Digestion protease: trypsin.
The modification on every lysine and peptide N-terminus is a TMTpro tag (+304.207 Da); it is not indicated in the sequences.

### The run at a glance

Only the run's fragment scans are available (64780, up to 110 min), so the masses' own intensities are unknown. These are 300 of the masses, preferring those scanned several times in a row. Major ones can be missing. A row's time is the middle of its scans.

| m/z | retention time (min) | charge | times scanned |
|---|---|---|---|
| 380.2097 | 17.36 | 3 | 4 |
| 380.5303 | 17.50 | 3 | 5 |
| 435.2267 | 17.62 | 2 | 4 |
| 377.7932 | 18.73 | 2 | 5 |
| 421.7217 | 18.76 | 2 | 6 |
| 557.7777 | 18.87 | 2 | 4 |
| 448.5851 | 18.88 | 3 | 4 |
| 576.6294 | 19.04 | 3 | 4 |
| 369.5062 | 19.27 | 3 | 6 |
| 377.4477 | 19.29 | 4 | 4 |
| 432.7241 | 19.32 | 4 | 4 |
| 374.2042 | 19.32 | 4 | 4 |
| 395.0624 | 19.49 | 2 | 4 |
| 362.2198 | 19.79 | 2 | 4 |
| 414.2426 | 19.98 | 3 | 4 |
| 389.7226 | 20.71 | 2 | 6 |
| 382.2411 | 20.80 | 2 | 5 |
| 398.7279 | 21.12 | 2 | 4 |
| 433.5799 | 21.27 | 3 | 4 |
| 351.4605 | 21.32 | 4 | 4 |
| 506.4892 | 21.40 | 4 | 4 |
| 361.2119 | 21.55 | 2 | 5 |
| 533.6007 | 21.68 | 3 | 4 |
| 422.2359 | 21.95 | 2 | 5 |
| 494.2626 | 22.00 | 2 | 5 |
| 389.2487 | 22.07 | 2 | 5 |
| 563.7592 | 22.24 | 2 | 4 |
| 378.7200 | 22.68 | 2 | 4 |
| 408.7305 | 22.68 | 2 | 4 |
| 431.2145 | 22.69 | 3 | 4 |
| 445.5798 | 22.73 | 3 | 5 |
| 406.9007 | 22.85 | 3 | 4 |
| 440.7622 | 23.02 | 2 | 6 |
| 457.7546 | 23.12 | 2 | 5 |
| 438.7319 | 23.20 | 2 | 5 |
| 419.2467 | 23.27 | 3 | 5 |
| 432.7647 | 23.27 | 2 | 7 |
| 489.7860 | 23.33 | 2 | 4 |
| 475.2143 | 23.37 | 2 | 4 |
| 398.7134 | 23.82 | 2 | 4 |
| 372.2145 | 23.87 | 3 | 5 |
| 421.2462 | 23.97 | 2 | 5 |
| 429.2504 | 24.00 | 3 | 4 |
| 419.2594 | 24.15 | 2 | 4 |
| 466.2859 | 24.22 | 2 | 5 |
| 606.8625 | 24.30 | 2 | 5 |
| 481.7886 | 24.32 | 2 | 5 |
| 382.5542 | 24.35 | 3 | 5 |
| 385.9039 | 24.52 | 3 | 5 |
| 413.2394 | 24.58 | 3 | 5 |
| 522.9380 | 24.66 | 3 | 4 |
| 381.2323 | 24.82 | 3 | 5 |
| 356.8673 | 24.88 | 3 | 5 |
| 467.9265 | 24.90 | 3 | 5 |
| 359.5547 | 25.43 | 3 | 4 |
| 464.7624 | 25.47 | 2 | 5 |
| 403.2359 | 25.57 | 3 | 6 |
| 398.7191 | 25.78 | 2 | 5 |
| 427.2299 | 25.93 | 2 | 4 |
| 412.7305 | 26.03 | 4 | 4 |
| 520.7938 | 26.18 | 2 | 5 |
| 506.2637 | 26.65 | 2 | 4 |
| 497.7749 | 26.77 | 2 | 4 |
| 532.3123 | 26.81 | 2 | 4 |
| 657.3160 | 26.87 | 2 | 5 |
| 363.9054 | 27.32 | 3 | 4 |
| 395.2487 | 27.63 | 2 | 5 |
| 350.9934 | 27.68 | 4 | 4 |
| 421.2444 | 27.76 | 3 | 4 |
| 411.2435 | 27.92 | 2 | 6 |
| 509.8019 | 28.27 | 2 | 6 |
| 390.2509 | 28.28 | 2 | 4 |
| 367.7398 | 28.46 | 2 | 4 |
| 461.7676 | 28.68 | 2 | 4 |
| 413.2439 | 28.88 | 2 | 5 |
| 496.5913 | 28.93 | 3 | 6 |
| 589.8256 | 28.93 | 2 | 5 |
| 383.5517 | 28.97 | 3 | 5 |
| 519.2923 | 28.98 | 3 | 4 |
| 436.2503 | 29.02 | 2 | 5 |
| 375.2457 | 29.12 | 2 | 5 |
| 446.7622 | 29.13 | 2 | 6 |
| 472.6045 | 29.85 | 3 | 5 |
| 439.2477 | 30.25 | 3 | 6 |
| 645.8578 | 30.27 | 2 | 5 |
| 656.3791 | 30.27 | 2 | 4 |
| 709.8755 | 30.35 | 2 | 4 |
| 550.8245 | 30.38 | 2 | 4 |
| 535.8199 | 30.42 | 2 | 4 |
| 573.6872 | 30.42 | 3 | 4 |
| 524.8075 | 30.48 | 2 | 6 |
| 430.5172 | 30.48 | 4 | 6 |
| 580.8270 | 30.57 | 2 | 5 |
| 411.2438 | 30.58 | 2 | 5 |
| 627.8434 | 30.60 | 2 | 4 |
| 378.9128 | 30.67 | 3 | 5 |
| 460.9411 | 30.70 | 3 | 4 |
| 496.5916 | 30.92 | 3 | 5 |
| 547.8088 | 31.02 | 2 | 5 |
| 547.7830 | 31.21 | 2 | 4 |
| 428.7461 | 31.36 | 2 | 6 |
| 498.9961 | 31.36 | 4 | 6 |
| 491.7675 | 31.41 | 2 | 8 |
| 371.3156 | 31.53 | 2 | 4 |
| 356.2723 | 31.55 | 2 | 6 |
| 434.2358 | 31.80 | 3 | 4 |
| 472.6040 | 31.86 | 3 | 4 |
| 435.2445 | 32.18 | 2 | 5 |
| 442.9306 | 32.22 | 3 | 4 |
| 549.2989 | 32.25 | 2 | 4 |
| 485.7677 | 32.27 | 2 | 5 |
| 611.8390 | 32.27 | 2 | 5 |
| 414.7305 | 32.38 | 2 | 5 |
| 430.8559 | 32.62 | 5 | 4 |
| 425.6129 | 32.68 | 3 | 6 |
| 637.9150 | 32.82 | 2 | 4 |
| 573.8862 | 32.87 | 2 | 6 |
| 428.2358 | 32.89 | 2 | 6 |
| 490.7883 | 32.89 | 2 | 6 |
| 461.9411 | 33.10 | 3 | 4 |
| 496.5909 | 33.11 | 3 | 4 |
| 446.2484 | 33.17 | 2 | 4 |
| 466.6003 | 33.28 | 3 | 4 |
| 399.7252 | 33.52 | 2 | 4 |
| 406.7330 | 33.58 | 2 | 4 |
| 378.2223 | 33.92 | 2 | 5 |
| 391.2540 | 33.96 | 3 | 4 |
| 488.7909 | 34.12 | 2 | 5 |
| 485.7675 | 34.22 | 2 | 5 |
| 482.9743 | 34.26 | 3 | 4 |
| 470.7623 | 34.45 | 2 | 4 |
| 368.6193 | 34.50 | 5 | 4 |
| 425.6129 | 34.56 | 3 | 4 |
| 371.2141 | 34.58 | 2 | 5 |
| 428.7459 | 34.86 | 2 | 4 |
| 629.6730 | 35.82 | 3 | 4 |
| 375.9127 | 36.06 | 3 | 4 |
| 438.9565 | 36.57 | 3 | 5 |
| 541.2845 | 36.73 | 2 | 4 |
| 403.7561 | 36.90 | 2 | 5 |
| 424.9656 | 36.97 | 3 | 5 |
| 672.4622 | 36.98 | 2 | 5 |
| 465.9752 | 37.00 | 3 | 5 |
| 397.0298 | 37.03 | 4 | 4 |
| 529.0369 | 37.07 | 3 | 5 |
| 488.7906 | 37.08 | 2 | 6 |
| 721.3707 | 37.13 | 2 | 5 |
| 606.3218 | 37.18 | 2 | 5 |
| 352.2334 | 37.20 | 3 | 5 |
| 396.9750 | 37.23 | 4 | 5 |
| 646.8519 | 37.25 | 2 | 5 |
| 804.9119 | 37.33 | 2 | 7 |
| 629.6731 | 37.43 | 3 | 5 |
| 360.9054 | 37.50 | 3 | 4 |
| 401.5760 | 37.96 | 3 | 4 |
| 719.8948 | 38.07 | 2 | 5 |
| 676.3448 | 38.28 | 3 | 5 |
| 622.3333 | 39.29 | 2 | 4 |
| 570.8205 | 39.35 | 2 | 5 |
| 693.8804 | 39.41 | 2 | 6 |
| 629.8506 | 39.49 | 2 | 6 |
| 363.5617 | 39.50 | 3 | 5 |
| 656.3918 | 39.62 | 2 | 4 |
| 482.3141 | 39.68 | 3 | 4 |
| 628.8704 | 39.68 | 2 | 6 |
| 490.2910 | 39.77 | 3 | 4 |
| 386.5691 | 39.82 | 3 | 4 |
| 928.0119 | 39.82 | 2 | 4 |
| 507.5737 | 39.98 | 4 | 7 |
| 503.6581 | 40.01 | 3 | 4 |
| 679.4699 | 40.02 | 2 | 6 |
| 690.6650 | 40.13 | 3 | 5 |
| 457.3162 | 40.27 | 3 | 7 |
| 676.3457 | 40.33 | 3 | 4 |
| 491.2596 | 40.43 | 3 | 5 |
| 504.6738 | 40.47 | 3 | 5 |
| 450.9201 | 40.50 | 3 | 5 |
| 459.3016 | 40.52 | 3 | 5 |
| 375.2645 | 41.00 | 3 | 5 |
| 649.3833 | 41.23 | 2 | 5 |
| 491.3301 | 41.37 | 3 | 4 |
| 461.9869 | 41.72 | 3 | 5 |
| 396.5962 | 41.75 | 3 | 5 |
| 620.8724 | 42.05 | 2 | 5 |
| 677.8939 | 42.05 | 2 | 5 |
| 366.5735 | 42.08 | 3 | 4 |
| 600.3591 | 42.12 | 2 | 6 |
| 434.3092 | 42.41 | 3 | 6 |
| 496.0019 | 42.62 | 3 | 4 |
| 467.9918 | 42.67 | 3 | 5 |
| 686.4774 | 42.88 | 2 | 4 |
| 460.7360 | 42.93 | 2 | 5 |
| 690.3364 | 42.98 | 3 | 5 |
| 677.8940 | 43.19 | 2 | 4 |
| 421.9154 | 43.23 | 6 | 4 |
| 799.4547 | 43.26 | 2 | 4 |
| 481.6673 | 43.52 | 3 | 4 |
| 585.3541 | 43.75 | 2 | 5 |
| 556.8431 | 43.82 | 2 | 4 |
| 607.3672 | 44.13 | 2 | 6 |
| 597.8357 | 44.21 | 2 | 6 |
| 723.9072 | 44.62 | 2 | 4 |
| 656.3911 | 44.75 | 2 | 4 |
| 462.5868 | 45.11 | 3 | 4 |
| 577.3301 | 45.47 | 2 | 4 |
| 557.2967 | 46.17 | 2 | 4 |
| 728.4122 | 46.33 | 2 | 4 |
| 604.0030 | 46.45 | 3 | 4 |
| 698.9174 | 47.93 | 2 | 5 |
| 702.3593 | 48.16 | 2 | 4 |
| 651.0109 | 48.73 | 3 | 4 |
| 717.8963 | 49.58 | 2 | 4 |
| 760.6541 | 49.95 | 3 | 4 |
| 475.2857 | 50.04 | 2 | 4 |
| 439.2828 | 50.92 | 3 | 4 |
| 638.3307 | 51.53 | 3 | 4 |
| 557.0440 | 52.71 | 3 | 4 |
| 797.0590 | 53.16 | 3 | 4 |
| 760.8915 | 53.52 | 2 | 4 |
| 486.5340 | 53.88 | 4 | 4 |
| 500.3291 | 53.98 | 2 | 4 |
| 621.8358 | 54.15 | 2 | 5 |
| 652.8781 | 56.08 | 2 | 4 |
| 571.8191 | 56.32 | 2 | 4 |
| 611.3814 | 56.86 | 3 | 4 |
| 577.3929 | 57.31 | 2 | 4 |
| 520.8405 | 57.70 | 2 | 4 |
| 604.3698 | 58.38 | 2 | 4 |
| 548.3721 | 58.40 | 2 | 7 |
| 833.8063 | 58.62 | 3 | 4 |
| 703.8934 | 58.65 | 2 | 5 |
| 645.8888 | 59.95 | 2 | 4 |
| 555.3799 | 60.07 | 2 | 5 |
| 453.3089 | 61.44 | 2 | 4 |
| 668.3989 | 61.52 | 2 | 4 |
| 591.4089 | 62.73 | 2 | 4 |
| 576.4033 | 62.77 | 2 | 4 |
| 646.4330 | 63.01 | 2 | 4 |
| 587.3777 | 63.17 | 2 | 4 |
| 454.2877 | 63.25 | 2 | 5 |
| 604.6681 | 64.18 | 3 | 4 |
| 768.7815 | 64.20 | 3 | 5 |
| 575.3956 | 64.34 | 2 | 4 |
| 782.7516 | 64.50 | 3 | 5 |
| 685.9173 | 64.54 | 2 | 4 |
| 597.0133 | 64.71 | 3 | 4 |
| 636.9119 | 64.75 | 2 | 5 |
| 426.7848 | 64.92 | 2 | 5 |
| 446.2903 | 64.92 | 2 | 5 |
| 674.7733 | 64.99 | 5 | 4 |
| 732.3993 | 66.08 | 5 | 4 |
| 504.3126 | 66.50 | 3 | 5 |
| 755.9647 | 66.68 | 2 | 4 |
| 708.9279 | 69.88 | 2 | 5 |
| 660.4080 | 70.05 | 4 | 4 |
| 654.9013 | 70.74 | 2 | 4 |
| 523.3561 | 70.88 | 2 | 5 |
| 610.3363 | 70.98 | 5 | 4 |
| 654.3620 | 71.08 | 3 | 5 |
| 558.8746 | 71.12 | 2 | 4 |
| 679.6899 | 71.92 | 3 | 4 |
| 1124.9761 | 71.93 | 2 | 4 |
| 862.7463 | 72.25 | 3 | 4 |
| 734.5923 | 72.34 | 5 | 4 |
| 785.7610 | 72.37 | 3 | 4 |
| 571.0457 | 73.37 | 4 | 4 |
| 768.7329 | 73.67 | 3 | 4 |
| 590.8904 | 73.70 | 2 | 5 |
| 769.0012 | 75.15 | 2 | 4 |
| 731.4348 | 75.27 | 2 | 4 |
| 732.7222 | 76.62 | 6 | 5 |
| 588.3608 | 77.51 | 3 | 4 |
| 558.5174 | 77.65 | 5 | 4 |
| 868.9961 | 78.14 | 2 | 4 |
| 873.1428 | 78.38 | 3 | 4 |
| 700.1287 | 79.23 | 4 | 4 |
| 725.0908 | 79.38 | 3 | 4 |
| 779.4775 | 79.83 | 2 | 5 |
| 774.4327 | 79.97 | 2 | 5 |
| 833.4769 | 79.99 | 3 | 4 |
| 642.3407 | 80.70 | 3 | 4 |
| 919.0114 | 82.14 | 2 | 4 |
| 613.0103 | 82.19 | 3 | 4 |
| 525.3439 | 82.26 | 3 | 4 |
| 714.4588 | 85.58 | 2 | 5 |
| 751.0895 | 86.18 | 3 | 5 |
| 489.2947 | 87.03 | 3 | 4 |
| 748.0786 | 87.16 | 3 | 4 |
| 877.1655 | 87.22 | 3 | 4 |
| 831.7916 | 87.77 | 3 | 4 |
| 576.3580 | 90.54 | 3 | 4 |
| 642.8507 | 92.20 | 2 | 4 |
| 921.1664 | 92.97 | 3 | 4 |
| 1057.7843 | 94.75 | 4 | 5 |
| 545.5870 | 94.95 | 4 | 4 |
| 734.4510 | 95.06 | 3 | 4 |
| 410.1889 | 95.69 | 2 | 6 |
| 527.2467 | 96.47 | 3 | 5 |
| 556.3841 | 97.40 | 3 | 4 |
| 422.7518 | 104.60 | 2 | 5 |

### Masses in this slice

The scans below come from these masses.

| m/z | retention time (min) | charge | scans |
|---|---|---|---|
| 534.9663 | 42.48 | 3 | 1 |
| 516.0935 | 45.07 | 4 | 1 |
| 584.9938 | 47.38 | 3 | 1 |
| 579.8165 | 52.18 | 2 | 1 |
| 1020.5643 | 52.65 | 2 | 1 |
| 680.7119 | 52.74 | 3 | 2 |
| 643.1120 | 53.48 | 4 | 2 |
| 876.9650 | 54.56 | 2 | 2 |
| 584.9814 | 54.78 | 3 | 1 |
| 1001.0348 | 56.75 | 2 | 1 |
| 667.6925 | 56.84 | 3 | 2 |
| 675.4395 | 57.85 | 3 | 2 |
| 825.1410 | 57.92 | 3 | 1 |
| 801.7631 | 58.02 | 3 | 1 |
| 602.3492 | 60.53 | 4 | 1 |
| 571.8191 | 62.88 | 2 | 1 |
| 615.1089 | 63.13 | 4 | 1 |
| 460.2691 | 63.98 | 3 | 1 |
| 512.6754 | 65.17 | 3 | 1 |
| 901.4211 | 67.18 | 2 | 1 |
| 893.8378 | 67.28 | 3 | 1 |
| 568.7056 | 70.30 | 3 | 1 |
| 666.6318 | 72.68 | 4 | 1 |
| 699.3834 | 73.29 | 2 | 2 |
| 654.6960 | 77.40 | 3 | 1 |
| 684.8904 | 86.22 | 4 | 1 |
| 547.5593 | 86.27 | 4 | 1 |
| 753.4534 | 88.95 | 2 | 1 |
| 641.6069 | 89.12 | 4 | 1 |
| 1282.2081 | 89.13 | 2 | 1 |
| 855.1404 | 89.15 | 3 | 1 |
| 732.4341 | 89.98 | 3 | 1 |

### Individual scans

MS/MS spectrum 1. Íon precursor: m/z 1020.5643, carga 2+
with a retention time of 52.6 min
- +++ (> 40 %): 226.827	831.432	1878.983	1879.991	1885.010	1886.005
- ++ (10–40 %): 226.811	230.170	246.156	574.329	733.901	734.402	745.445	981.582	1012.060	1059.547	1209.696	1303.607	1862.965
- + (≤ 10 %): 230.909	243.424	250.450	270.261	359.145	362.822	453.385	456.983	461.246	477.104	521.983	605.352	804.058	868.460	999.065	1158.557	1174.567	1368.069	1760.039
Candidate sequences:
1. KEDIDQEITNAR (prob. 0.99)
Ion assignments:
mz,ion
246.156,y2
461.246,y4
574.329,y5
831.432,y7
1059.547,y9
1174.567,y10
1303.607,y11
981.582,b3
1209.696,b5
733.901,b7++
1012.060,precursor-NH3++
734.402,b7++ isotope

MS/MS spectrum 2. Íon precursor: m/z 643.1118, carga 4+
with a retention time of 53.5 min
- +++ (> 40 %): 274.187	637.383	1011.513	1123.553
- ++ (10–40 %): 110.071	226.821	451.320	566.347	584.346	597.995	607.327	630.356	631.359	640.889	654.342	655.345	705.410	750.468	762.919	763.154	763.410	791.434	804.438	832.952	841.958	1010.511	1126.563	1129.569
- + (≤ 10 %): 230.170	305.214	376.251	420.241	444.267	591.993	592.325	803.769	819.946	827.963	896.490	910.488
Candidate sequences:
1. DSVEKIEN(deam)GTHIADK (prob. 0.98)
Ion assignments:
mz,ion
451.320,y1
566.347,y2
637.383,y3
750.468,y4
444.267,y5++
420.241,b1
584.346,b5++
640.889,b6++
705.410,b7++
762.919,b8++
791.434,b9++
841.958,b10++
910.488,b11++
607.327,b11+++
832.952,b10-H2O++
110.071,Imm-H
305.214,tag ion

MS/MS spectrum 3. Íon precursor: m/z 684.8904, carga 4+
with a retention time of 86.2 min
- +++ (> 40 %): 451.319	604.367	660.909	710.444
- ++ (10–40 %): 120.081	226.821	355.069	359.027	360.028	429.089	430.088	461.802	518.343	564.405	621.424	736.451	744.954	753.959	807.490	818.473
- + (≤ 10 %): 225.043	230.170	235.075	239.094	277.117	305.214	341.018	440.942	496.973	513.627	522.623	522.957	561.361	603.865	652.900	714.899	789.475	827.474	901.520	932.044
Candidate sequences:
1. KNAIGDIVSM(ox)FEAN(deam)GLK (prob. 0.99)
Ion assignments:
mz,ion
451.319,y1
564.405,y2
621.424,y3
736.451,y4
807.490,y5
461.802,b3++
518.343,b4++
604.367,b6++
660.909,b7++
710.444,b8++
753.959,b9++
827.474,b10++
744.954,b9-H2O++
818.473,b10-H2O++
235.075,int. SM(ox)
277.117,int. FE
120.081,Imm-F
305.214,tag ion

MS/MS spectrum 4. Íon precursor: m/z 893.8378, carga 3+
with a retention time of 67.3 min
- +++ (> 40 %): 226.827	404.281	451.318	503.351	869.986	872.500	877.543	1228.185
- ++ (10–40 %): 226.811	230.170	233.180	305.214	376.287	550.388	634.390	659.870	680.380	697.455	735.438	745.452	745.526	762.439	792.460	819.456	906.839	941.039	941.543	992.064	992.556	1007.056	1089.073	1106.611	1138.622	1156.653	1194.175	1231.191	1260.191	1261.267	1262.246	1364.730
Candidate sequences:
1. VVMTGPSKDNTPM(ox)FVK (prob. 0.99)
Ion assignments:
mz,ion
451.318,y1
550.388,y2
697.455,y3
941.543,y5
1089.073,y14++
1138.622,y15++
404.281,b1
503.351,b2
634.390,b3
735.438,b4
792.460,b5
762.439,b9++
819.456,b10++
869.986,b11++
877.543,y5-CH4SO
1106.611,y15-CH4SO++
376.287,a1
872.500,precursor-CH4SO+++
305.214,tag ion

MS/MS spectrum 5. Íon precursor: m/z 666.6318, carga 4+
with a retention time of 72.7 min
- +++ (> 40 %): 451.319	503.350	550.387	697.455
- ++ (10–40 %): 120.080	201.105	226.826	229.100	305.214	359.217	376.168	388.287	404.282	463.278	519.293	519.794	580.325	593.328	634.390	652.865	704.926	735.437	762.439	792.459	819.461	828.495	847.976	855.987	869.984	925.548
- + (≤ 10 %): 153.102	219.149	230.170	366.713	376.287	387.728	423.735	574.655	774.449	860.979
Relative to scan 4, the neutral mass is about 15.99 Da lighter. The peaks in common include scan 4's b4, b5, b9++, b10++, b11++, y1, y2 and y3. Shifted by that mass: that scan's y5 to 925.548.
Candidate sequences:
1. VVMTGPSKDNTPMFVK (prob. 0.99)
Ion assignments:
mz,ion
451.319,y1
550.387,y2
697.455,y3
828.495,y4
925.548,y5
463.278,y5++
404.282,b1
503.350,b2
634.390,b3
735.437,b4
792.459,b5
704.926,b8++
762.439,b9++
819.461,b10++
869.984,b11++
774.449,b5-H2O
860.979,b11-H2O++
376.287,a1
201.105,int. PM-CO
229.100,int. PM
376.168,int. PMF
120.080,Imm-F
305.214,tag ion

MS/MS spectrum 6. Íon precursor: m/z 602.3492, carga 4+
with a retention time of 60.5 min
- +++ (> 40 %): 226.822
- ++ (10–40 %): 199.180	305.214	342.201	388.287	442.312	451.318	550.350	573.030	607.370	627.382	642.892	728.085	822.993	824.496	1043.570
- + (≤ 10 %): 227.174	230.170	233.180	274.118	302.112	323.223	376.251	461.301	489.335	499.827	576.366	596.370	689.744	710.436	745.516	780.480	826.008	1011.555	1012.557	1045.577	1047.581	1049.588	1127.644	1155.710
Candidate sequences: unidentified

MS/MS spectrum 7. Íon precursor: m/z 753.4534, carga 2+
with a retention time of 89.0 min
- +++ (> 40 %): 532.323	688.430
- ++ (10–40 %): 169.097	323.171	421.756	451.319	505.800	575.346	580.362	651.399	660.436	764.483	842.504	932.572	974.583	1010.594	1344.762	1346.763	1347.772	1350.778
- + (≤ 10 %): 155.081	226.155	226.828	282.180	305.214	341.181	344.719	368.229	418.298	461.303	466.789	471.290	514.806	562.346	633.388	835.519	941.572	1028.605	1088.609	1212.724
Candidate sequences:
1. ISQILDFPLR (prob. 0.90)
Ion assignments:
mz,ion
532.323,y4
1088.609,y9
418.298,b1
633.388,b3
974.583,b6
368.229,y3-NH3
305.214,tag ion
Apparently also in the isolation window: GVNLPGVSIALPALAEK/3 at m/z 753.13, with y1 451.319, b2 461.303, b3 575.346, y2 580.362, y3 651.399, b4 688.430, y4 764.483, y5 835.519, b6 842.504, y6 932.572, b7 941.572, b8 1028.605, b10 1212.724

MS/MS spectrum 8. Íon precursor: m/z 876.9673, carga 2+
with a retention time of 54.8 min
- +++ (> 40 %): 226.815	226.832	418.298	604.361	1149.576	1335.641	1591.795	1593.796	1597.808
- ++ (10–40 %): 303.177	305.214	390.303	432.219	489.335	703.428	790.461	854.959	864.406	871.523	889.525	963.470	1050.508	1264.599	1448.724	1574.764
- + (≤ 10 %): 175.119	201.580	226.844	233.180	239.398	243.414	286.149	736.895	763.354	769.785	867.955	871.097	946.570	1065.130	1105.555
Candidate sequences:
1. IADVSVTTTEEQR (prob. 0.99)
Ion assignments:
mz,ion
175.119,y1
303.177,y2
432.219,y3
763.354,y6
864.406,y7
963.470,y8
1050.508,y9
1149.576,y10
1264.599,y11
1335.641,y12
418.298,b1
489.335,b2
604.361,b3
703.428,b4
790.461,b5
889.525,b6
286.149,y2-NH3
871.523,b6-H2O
390.303,a1
867.955,precursor-H2O++
305.214,tag ion

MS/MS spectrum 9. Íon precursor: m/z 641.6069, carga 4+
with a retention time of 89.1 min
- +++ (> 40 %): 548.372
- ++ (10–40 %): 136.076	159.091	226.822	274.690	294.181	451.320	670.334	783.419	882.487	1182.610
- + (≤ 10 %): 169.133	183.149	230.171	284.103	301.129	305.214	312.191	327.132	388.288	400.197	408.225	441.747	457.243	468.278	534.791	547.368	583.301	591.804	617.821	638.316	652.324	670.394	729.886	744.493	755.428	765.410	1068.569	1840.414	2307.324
Candidate sequences:
1. YDSIVWNPITYYPVPK (prob. 0.99)
Ion assignments:
mz,ion
451.320,y1
548.372,y2
274.690,y2++
744.493,y4
468.278,b1
583.301,b2
670.334,b3
783.419,b4
882.487,b5
1068.569,b6
1182.610,b7
652.324,b3-H2O
765.410,b4-H2O
755.428,a4
294.181,int. PVP
301.129,int. WN
312.191,int. PIT
327.132,int. YY
400.197,int. VWN
457.243,int. YPVP
638.316,int. PITYY
136.076,Imm-Y
159.091,Imm-W
305.214,tag ion

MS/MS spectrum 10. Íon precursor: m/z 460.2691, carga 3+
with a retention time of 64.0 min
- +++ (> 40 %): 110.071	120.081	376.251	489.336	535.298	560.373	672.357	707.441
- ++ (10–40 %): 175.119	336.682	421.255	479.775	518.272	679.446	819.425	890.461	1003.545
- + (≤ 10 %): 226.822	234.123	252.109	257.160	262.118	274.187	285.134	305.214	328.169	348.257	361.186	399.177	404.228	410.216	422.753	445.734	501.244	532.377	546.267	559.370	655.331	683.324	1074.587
Candidate sequences:
1. ALAFHNFVR (prob. 0.99)
Ion assignments:
mz,ion
175.119,y1
274.187,y2
421.255,y3
535.298,y4
672.357,y5
336.682,y5++
819.425,y6
410.216,y6++
890.461,y7
445.734,y7++
1003.545,y8
376.251,b1
489.336,b2
560.373,b3
707.441,b4
422.753,b5++
479.775,b6++
257.160,y2-NH3
404.228,y3-NH3
518.272,y4-NH3
655.331,y5-NH3
328.169,y5-NH3++
348.257,a1
532.377,a3
679.446,a4
234.123,int. NF-CO
252.109,int. HN
262.118,int. NF
285.134,int. FH
361.186,int. NFV
399.177,int. FHN
110.071,Imm-H
120.081,Imm-F
305.214,tag ion

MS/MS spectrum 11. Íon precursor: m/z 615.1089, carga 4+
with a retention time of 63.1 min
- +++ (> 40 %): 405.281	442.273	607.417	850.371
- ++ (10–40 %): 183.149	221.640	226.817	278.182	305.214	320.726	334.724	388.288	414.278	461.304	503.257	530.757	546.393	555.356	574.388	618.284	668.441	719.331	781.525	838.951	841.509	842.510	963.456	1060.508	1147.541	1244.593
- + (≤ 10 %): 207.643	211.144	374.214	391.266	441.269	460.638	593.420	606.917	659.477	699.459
Candidate sequences:
1. HILLKPSPIMTDEQAR (prob. 0.99)
Ion assignments:
mz,ion
374.214,y3
503.257,y4
618.284,y5
719.331,y6
850.371,y7
963.456,y8
1060.508,y9
530.757,y9++
1147.541,y10
1244.593,y11
838.951,y12++
442.273,b1
221.640,b1++
555.356,b2
278.182,b2++
668.441,b3
334.724,b3++
781.525,b4
391.266,b4++
607.417,b5++
405.281,b5+++
699.459,b7++
414.278,a1
183.149,int. PI-CO
211.144,int. PI
546.393,int. LK
659.477,int. LLK
305.214,tag ion

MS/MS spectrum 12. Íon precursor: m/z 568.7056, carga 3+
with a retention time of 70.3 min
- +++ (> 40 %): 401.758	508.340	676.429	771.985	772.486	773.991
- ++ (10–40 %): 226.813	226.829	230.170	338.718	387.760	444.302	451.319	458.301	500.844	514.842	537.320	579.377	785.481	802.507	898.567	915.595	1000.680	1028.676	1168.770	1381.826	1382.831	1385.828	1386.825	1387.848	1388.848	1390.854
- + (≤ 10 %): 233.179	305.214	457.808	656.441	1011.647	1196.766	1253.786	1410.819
Candidate sequences:
1. VRLEILPAGK (prob. 0.99)
Ion assignments:
mz,ion
451.319,y1
508.340,y2
579.377,y3
676.429,y4
338.718,y4++
802.507,b4
401.758,b4++
915.595,b5
458.301,b5++
1028.676,b6
514.842,b6++
1196.766,b8
1253.786,b9
772.486,y5-NH3
656.441,b3-NH3
785.481,b4-NH3
898.567,b5-NH3
1011.647,b6-NH3
1000.680,a6
1168.770,a8
305.214,tag ion

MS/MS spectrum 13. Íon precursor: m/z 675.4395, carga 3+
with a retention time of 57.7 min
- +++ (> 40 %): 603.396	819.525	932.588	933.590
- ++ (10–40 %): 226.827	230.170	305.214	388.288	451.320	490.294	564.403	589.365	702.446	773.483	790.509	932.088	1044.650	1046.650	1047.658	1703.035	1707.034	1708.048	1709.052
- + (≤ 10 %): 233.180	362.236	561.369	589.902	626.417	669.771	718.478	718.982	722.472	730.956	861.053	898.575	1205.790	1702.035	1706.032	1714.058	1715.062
Candidate sequences:
1. GQVLAKPGTIK (prob. 0.99)
Ion assignments:
mz,ion
451.320,y1
564.403,y2
722.472,y4
819.525,y5
626.417,y6++
718.478,y8++
362.236,b1
490.294,b2
589.365,b3
702.446,b4
773.483,b5
1205.790,b6
603.396,b6++
730.956,b9++
561.369,a3
305.214,tag ion
718.982,y8++ isotope

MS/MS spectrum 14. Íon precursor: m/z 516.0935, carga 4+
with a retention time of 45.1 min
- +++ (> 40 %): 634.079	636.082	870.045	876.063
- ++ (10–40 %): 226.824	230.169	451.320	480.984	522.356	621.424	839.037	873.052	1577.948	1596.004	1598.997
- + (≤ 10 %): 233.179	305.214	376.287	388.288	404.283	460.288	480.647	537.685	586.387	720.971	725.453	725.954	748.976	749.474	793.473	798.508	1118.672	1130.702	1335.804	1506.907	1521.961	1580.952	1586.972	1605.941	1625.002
Candidate sequences:
1. VKKGDVAK (prob. 0.99)
Ion assignments:
mz,ion
451.320,y1
522.356,y2
621.424,y3
793.473,y5
404.283,b1
720.971,b5++
480.984,b5+++
537.685,b7+++
376.287,a1
305.214,tag ion

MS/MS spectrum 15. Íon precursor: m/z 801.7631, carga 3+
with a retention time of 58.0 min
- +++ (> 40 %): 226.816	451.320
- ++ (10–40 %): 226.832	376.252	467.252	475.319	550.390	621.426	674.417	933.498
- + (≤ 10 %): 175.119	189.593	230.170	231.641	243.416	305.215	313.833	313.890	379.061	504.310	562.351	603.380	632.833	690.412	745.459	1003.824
Candidate sequences:
1. AVSQQDLDTAATEM(ox)AVK picked at isotope +1 (prob. 0.99)
Ion assignments:
mz,ion
451.320,y1
550.390,y2
621.426,y3
376.252,b1
475.319,b2
562.351,b3
690.412,b4
933.498,b6
305.215,tag ion

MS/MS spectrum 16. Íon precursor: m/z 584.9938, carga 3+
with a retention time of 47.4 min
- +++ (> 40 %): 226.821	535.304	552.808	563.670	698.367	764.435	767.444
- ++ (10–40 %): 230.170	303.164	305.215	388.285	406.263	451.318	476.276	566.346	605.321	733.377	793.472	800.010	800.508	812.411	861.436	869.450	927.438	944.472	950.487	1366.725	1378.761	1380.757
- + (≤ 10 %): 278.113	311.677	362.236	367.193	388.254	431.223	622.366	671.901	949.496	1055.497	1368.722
Candidate sequences:
1. GNEQQVNLDK (prob. 0.99)
Ion assignments:
mz,ion
451.318,y1
566.346,y2
793.472,y4
362.236,b1
476.276,b2
605.321,b3
733.377,b4
861.436,b5
305.215,tag ion

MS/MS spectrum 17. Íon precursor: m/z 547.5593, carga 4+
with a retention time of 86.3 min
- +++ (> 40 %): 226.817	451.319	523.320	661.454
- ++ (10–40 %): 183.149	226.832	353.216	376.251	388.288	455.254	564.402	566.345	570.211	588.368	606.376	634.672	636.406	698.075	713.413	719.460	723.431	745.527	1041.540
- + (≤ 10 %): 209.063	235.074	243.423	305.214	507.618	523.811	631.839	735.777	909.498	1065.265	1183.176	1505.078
Candidate sequences:
1. AFISEGMMQNLPLK (prob. 0.99)
Ion assignments:
mz,ion
451.319,y1
564.402,y2
661.454,y3
376.251,b1
523.320,b2
636.406,b3
723.431,b4
909.498,b6
305.214,tag ion

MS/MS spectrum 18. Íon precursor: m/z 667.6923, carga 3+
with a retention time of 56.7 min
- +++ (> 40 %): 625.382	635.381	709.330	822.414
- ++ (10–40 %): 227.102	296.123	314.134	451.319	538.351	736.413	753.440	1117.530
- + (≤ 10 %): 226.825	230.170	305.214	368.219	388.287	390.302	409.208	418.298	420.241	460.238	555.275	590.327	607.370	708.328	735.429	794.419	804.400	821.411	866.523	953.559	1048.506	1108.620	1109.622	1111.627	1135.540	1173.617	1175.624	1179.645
Candidate sequences:
1. DSSDLPESLQSSK (prob. 0.99)
Ion assignments:
mz,ion
451.319,y1
538.351,y2
625.382,y3
753.440,y4
866.523,y5
953.559,y6
1179.645,y8
590.327,y8++
420.241,b1
709.330,b4
822.414,b5
1048.506,b7
1135.540,b8
607.370,y3-H2O
735.429,y4-H2O
736.413,y4-NH3
368.219,y4-H2O++
804.400,b5-H2O
1117.530,b8-H2O
794.419,a5
227.102,int. PE
296.123,int. PES-H2O
314.134,int. PES
555.275,int. PESLQ
305.214,tag ion

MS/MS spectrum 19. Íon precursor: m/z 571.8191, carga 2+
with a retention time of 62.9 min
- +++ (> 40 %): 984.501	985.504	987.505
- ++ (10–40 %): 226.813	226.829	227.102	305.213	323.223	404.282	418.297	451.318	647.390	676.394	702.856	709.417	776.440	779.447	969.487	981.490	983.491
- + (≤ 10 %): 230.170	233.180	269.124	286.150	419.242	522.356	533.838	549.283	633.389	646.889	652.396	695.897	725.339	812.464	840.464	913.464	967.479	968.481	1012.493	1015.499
Candidate sequences:
1. LFSGMQR (prob. 0.90)
Ion assignments:
mz,ion
725.339,y6
418.297,b1
652.396,b3
709.417,b4
840.464,b5
286.150,y2-NH3
812.464,a5
305.213,tag ion

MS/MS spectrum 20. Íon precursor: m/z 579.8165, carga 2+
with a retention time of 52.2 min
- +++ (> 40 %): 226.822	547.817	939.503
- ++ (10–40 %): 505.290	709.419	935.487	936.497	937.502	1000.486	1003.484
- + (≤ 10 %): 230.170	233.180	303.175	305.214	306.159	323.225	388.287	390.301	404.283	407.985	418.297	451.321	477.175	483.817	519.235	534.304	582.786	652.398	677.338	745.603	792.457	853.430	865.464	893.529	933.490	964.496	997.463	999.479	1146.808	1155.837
Compared with scan 19, this peptide measures about 15.99 Da heavier. Recurring here: scan 19's b1, b3 and b4.
Candidate sequences:
1. LFSGM(ox)QR (prob. 0.90)
Ion assignments:
mz,ion
303.175,y2
418.297,b1
652.398,b3
709.419,b4
677.338,y6-CH4SO
792.457,b5-CH4SO
390.301,a1
547.817,precursor-CH4SO++
305.214,tag ion

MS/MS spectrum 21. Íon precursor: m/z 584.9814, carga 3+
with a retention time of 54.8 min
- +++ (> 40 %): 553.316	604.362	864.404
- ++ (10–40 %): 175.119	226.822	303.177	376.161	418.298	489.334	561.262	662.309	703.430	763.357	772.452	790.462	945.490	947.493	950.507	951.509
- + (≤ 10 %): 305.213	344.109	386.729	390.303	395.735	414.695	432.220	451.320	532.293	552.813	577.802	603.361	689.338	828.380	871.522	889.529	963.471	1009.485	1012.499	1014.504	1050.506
Same neutral mass as scan 8, at another charge and at about the same time. Shared peaks include that scan's b6, y1, y2, y3, y6, y7, y8 and y9.
Candidate sequences:
1. IADVSVTTTEEQR (prob. 0.99)
Ion assignments:
mz,ion
175.119,y1
303.177,y2
432.220,y3
561.262,y4
662.309,y5
763.357,y6
864.404,y7
963.471,y8
1050.506,y9
418.298,b1
489.334,b2
604.362,b3
703.430,b4
790.462,b5
889.529,b6
772.452,b5-H2O
871.522,b6-H2O
390.303,a1
305.213,tag ion

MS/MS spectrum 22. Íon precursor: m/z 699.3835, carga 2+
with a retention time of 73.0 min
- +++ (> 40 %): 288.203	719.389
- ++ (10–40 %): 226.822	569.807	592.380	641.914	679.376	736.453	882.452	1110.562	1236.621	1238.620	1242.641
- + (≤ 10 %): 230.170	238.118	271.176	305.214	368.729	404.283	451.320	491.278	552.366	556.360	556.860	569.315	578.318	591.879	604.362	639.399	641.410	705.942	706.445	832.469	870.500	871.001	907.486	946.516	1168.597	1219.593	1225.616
Candidate sequences:
1. GELDYLDLR (prob. 0.50)
2. GELDYIDLR (prob. 0.50)
Ion assignments (first sequence):
mz,ion
288.203,y2
679.376,y5
907.486,y7
491.278,b2
604.362,b3
719.389,b4
882.452,b5
1110.562,b7
271.176,y2-NH3
305.214,tag ion

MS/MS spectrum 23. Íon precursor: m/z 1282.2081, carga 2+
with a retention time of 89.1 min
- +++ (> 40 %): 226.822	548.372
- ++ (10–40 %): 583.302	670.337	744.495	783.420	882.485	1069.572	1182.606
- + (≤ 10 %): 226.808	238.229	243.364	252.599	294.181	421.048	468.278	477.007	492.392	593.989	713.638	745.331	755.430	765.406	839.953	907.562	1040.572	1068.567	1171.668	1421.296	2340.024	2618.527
Same neutral mass as scan 9, at another charge and at about the same time. Recurring here: that scan's b2, b3, b4, b5, b6, b7, y2 and y4.
Candidate sequences:
1. YDSIVWNPITYYPVPK (prob. 0.99)
Ion assignments:
mz,ion
548.372,y2
744.495,y4
907.562,y5
1171.668,y7
468.278,b1
583.302,b2
670.337,b3
783.420,b4
882.485,b5
1068.567,b6
1182.606,b7
765.406,b4-H2O
755.430,a4
1040.572,a6
294.181,int. PVP
1069.572,b6 isotope

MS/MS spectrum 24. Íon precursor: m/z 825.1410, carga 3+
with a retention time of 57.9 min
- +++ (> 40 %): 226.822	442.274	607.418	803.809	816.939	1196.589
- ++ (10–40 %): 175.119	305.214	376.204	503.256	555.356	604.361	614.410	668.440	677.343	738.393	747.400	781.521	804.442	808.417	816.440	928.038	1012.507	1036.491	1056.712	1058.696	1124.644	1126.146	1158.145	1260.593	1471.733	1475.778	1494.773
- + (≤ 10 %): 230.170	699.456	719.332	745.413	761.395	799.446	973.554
Relative to scan 11, this peptide measures about 15.99 Da heavier. Recurring here: scan 11's b1, b2, b3, b4, b5++, b7++, y4 and y6. Moved by the same mass: that scan's y11 to 1260.593.
Candidate sequences:
1. HILLKPSPIM(ox)TDEQAR (prob. 0.99)
Ion assignments:
mz,ion
175.119,y1
503.256,y4
719.332,y6
1260.593,y11
442.274,b1
555.356,b2
668.440,b3
781.521,b4
607.418,b5++
699.456,b7++
1012.507,y9-CH4SO
1196.589,y11-CH4SO
803.809,precursor-CH4SO+++
305.214,tag ion
Apparently also in the isolation window: ENEPFDVALRR/2 at m/z 825.45, with y5 614.410, b3 677.343, y8 973.554, b6 1036.491, b10 1475.778

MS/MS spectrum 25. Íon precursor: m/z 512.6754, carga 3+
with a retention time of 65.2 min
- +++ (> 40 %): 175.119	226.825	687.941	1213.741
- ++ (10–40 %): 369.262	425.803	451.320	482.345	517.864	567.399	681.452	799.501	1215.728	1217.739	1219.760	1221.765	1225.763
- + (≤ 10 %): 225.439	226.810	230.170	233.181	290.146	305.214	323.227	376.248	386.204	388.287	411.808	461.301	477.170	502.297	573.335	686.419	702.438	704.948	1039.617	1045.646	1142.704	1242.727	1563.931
Candidate sequences:
1. KIIAVIDR (prob. 0.99)
Ion assignments:
mz,ion
175.119,y1
290.146,y2
502.297,y4
573.335,y5
686.419,y6
799.501,y7
369.262,b1++
425.803,b2++
482.345,b3++
517.864,b4++
567.399,b5++
681.452,b7++
386.204,y3-NH3
305.214,tag ion

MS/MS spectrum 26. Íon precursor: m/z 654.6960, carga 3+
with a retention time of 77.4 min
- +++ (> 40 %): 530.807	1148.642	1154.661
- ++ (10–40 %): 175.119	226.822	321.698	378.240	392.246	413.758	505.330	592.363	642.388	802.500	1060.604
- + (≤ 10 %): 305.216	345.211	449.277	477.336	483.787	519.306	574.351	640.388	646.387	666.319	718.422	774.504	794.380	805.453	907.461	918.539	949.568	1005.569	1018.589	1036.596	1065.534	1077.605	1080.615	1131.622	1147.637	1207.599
Candidate sequences:
1. SIHLAASALQSAFADR (prob. 0.99)
Ion assignments:
mz,ion
175.119,y1
666.319,y6
794.380,y7
907.461,y8
1065.534,y10
1207.599,y12
392.246,b1
505.330,b2
642.388,b3
321.698,b3++
378.240,b4++
413.758,b5++
449.277,b6++
483.787,b7-H2O++
519.306,b8-H2O++
477.336,a2
305.216,tag ion
Apparently also in the isolation window: SLSPLFSVR/2 at m/z 655.39, with b3 592.363, y6 718.422, b5 802.500, y7 805.453, y8 918.539, b6 949.568, b7 1036.596

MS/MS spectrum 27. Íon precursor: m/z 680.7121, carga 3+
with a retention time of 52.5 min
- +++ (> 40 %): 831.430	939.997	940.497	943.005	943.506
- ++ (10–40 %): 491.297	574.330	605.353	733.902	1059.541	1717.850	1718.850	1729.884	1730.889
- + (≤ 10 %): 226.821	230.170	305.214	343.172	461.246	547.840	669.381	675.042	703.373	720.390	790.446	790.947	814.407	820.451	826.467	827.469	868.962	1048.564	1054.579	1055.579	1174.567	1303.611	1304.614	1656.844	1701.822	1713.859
The same neutral mass as scan 1, at another charge and at about the same time. Recurring here: that scan's b7++, y4, y5, y7, y9, y10 and y11.
Candidate sequences:
1. KEDIDQEITNAR (prob. 0.99)
Ion assignments:
mz,ion
461.246,y4
574.330,y5
703.373,y6
831.430,y7
1059.541,y9
1174.567,y10
1303.611,y11
491.297,b3++
547.840,b4++
605.353,b5++
669.381,b6++
733.902,b7++
790.446,b8++
343.172,y3-NH3
814.407,y7-NH3
675.042,precursor-NH3+++
305.214,tag ion
790.947,b8++ isotope
1304.614,y11 isotope

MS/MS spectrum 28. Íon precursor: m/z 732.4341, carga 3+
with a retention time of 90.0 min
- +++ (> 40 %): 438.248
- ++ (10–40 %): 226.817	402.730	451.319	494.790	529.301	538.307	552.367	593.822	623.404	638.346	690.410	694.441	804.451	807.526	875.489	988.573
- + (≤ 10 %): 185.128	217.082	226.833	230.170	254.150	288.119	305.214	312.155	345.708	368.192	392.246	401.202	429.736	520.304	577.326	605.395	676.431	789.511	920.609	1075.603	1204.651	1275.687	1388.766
Candidate sequences:
1. SQGLNALSEAIIAATK (prob. 0.99)
Ion assignments:
mz,ion
451.319,y1
552.367,y2
623.404,y3
694.441,y4
807.526,y5
920.609,y6
392.246,b1
520.304,b2
577.326,b3
690.410,b4
804.451,b5
875.489,b6
988.573,b7
1075.603,b8
1204.651,b9
1275.687,b10
1388.766,b11
605.395,y3-H2O
676.431,y4-H2O
789.511,y5-H2O
185.128,int. AL
217.082,int. SE
288.119,int. SEA
401.202,int. ALSE
305.214,tag ion

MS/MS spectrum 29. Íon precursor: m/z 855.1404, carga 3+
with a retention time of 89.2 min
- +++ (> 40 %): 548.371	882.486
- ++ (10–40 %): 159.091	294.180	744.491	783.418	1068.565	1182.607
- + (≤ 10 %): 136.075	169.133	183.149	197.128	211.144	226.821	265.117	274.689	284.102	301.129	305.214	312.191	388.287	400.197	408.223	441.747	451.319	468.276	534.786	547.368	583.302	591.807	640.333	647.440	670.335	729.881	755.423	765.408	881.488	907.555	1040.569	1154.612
The same neutral mass as scan 9, at another charge and at about the same time. Shared peaks include that scan's b4, b5, b6, b7, y1, y2, y2++ and y4.
Candidate sequences:
1. YDSIVWNPITYYPVPK (prob. 0.99)
Ion assignments:
mz,ion
451.319,y1
548.371,y2
274.689,y2++
647.440,y3
744.491,y4
907.555,y5
468.276,b1
583.302,b2
670.335,b3
783.418,b4
882.486,b5
1068.565,b6
1182.607,b7
765.408,b4-H2O
755.423,a4
1040.569,a6
1154.612,a7
169.133,int. PV-CO
183.149,int. PI-CO
197.128,int. PV
211.144,int. PI
265.117,int. TY
294.180,int. PVP
301.129,int. WN
312.191,int. PIT
400.197,int. VWN
136.075,Imm-Y
159.091,Imm-W
305.214,tag ion

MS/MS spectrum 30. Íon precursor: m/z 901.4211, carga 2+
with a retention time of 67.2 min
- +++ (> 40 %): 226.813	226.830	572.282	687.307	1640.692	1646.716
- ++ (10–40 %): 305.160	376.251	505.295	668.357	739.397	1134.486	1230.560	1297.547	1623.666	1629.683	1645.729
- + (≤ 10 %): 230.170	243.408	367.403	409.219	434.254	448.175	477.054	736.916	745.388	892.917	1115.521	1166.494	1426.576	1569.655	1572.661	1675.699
Candidate sequences:
1. AEYAFNDDYSFR (prob. 0.99)
Ion assignments:
mz,ion
409.219,y3
572.282,y4
687.307,y5
1134.486,y9
1297.547,y10
376.251,b1
505.295,b2
668.357,b3
739.397,b4
1115.521,b7
1230.560,b8
305.160,y2-NH3

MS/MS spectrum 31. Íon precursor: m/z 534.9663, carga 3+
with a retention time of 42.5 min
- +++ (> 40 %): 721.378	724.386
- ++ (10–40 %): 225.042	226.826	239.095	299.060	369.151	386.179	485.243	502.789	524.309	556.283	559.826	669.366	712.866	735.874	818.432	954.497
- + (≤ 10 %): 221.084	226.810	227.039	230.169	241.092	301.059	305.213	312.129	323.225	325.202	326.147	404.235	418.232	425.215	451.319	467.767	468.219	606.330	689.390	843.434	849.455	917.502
Candidate sequences:
1. STRGEVLAVGN(-nh3)GR (prob. 0.70)
Ion assignments:
mz,ion
386.179,y4
485.243,y5
556.283,y6
669.366,y7
954.497,y10
606.330,y12++
325.202,b3++
418.232,b5++
467.767,b6++
524.309,b7++
559.826,b8++
312.129,y3-NH3
369.151,y4-NH3
468.219,y5-NH3
689.390,b4-NH3
818.432,b5-NH3
917.502,b6-NH3
305.213,tag ion

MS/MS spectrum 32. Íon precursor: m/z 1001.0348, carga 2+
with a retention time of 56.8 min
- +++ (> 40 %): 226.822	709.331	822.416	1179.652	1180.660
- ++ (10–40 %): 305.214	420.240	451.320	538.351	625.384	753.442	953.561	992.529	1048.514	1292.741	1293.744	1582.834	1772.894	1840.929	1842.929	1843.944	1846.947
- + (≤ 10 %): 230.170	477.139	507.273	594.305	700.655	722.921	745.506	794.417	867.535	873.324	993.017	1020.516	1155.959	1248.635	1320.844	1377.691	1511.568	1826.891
The same neutral mass as scan 18, in a different charge state and at about the same time. The peaks in common include that scan's b5, b7, y1, y2, y3, y4, y6 and y8.
Candidate sequences:
1. DSSDLPESLQSSK (prob. 0.99)
Ion assignments:
mz,ion
451.320,y1
538.351,y2
625.384,y3
753.442,y4
953.561,y6
1179.652,y8
1292.741,y9
420.240,b1
507.273,b2
594.305,b3
709.331,b4
822.416,b5
1048.514,b7
1248.635,b9
794.417,a5
1020.516,a7
992.529,precursor-NH3++
305.214,tag ion
1180.660,y8 isotope
1293.744,y9 isotope

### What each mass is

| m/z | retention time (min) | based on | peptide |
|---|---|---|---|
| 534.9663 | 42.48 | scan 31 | STRGEVLAVGN(-nh3)GR (uncertain) |
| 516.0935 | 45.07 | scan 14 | VKKGDVAK |
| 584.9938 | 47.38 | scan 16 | GNEQQVNLDK |
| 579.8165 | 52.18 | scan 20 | LFSGM(ox)QR |
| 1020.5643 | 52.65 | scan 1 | KEDIDQEITNAR |
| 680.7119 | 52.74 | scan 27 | KEDIDQEITNAR |
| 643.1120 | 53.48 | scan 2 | DSVEKIEN(deam)GTHIADK |
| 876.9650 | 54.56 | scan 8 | IADVSVTTTEEQR |
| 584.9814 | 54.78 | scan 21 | IADVSVTTTEEQR |
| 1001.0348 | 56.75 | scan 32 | DSSDLPESLQSSK |
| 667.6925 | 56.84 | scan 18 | DSSDLPESLQSSK |
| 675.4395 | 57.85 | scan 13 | GQVLAKPGTIK |
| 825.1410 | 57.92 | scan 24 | HILLKPSPIM(ox)TDEQAR |
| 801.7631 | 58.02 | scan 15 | AVSQQDLDTAATEM(ox)AVK picked at isotope +1 |
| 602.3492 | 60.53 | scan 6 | no label |
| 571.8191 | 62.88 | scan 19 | LFSGMQR |
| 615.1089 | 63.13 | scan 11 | HILLKPSPIMTDEQAR |
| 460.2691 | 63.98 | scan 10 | ALAFHNFVR |
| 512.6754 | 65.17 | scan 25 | KIIAVIDR |
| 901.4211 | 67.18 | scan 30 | AEYAFNDDYSFR |
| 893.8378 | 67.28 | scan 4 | VVMTGPSKDNTPM(ox)FVK |
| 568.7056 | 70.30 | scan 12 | VRLEILPAGK |
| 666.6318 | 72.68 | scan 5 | VVMTGPSKDNTPMFVK |
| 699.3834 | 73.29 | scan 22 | GELDYLDLR (I or L uncertain) |
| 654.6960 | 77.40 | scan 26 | SIHLAASALQSAFADR |
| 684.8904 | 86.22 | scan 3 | KNAIGDIVSM(ox)FEAN(deam)GLK |
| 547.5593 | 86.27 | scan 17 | AFISEGMMQNLPLK |
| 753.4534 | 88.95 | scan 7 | ISQILDFPLR |
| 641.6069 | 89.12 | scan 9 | YDSIVWNPITYYPVPK |
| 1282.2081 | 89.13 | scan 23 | YDSIVWNPITYYPVPK |
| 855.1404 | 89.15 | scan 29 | YDSIVWNPITYYPVPK |
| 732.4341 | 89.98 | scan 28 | SQGLNALSEAIIAATK |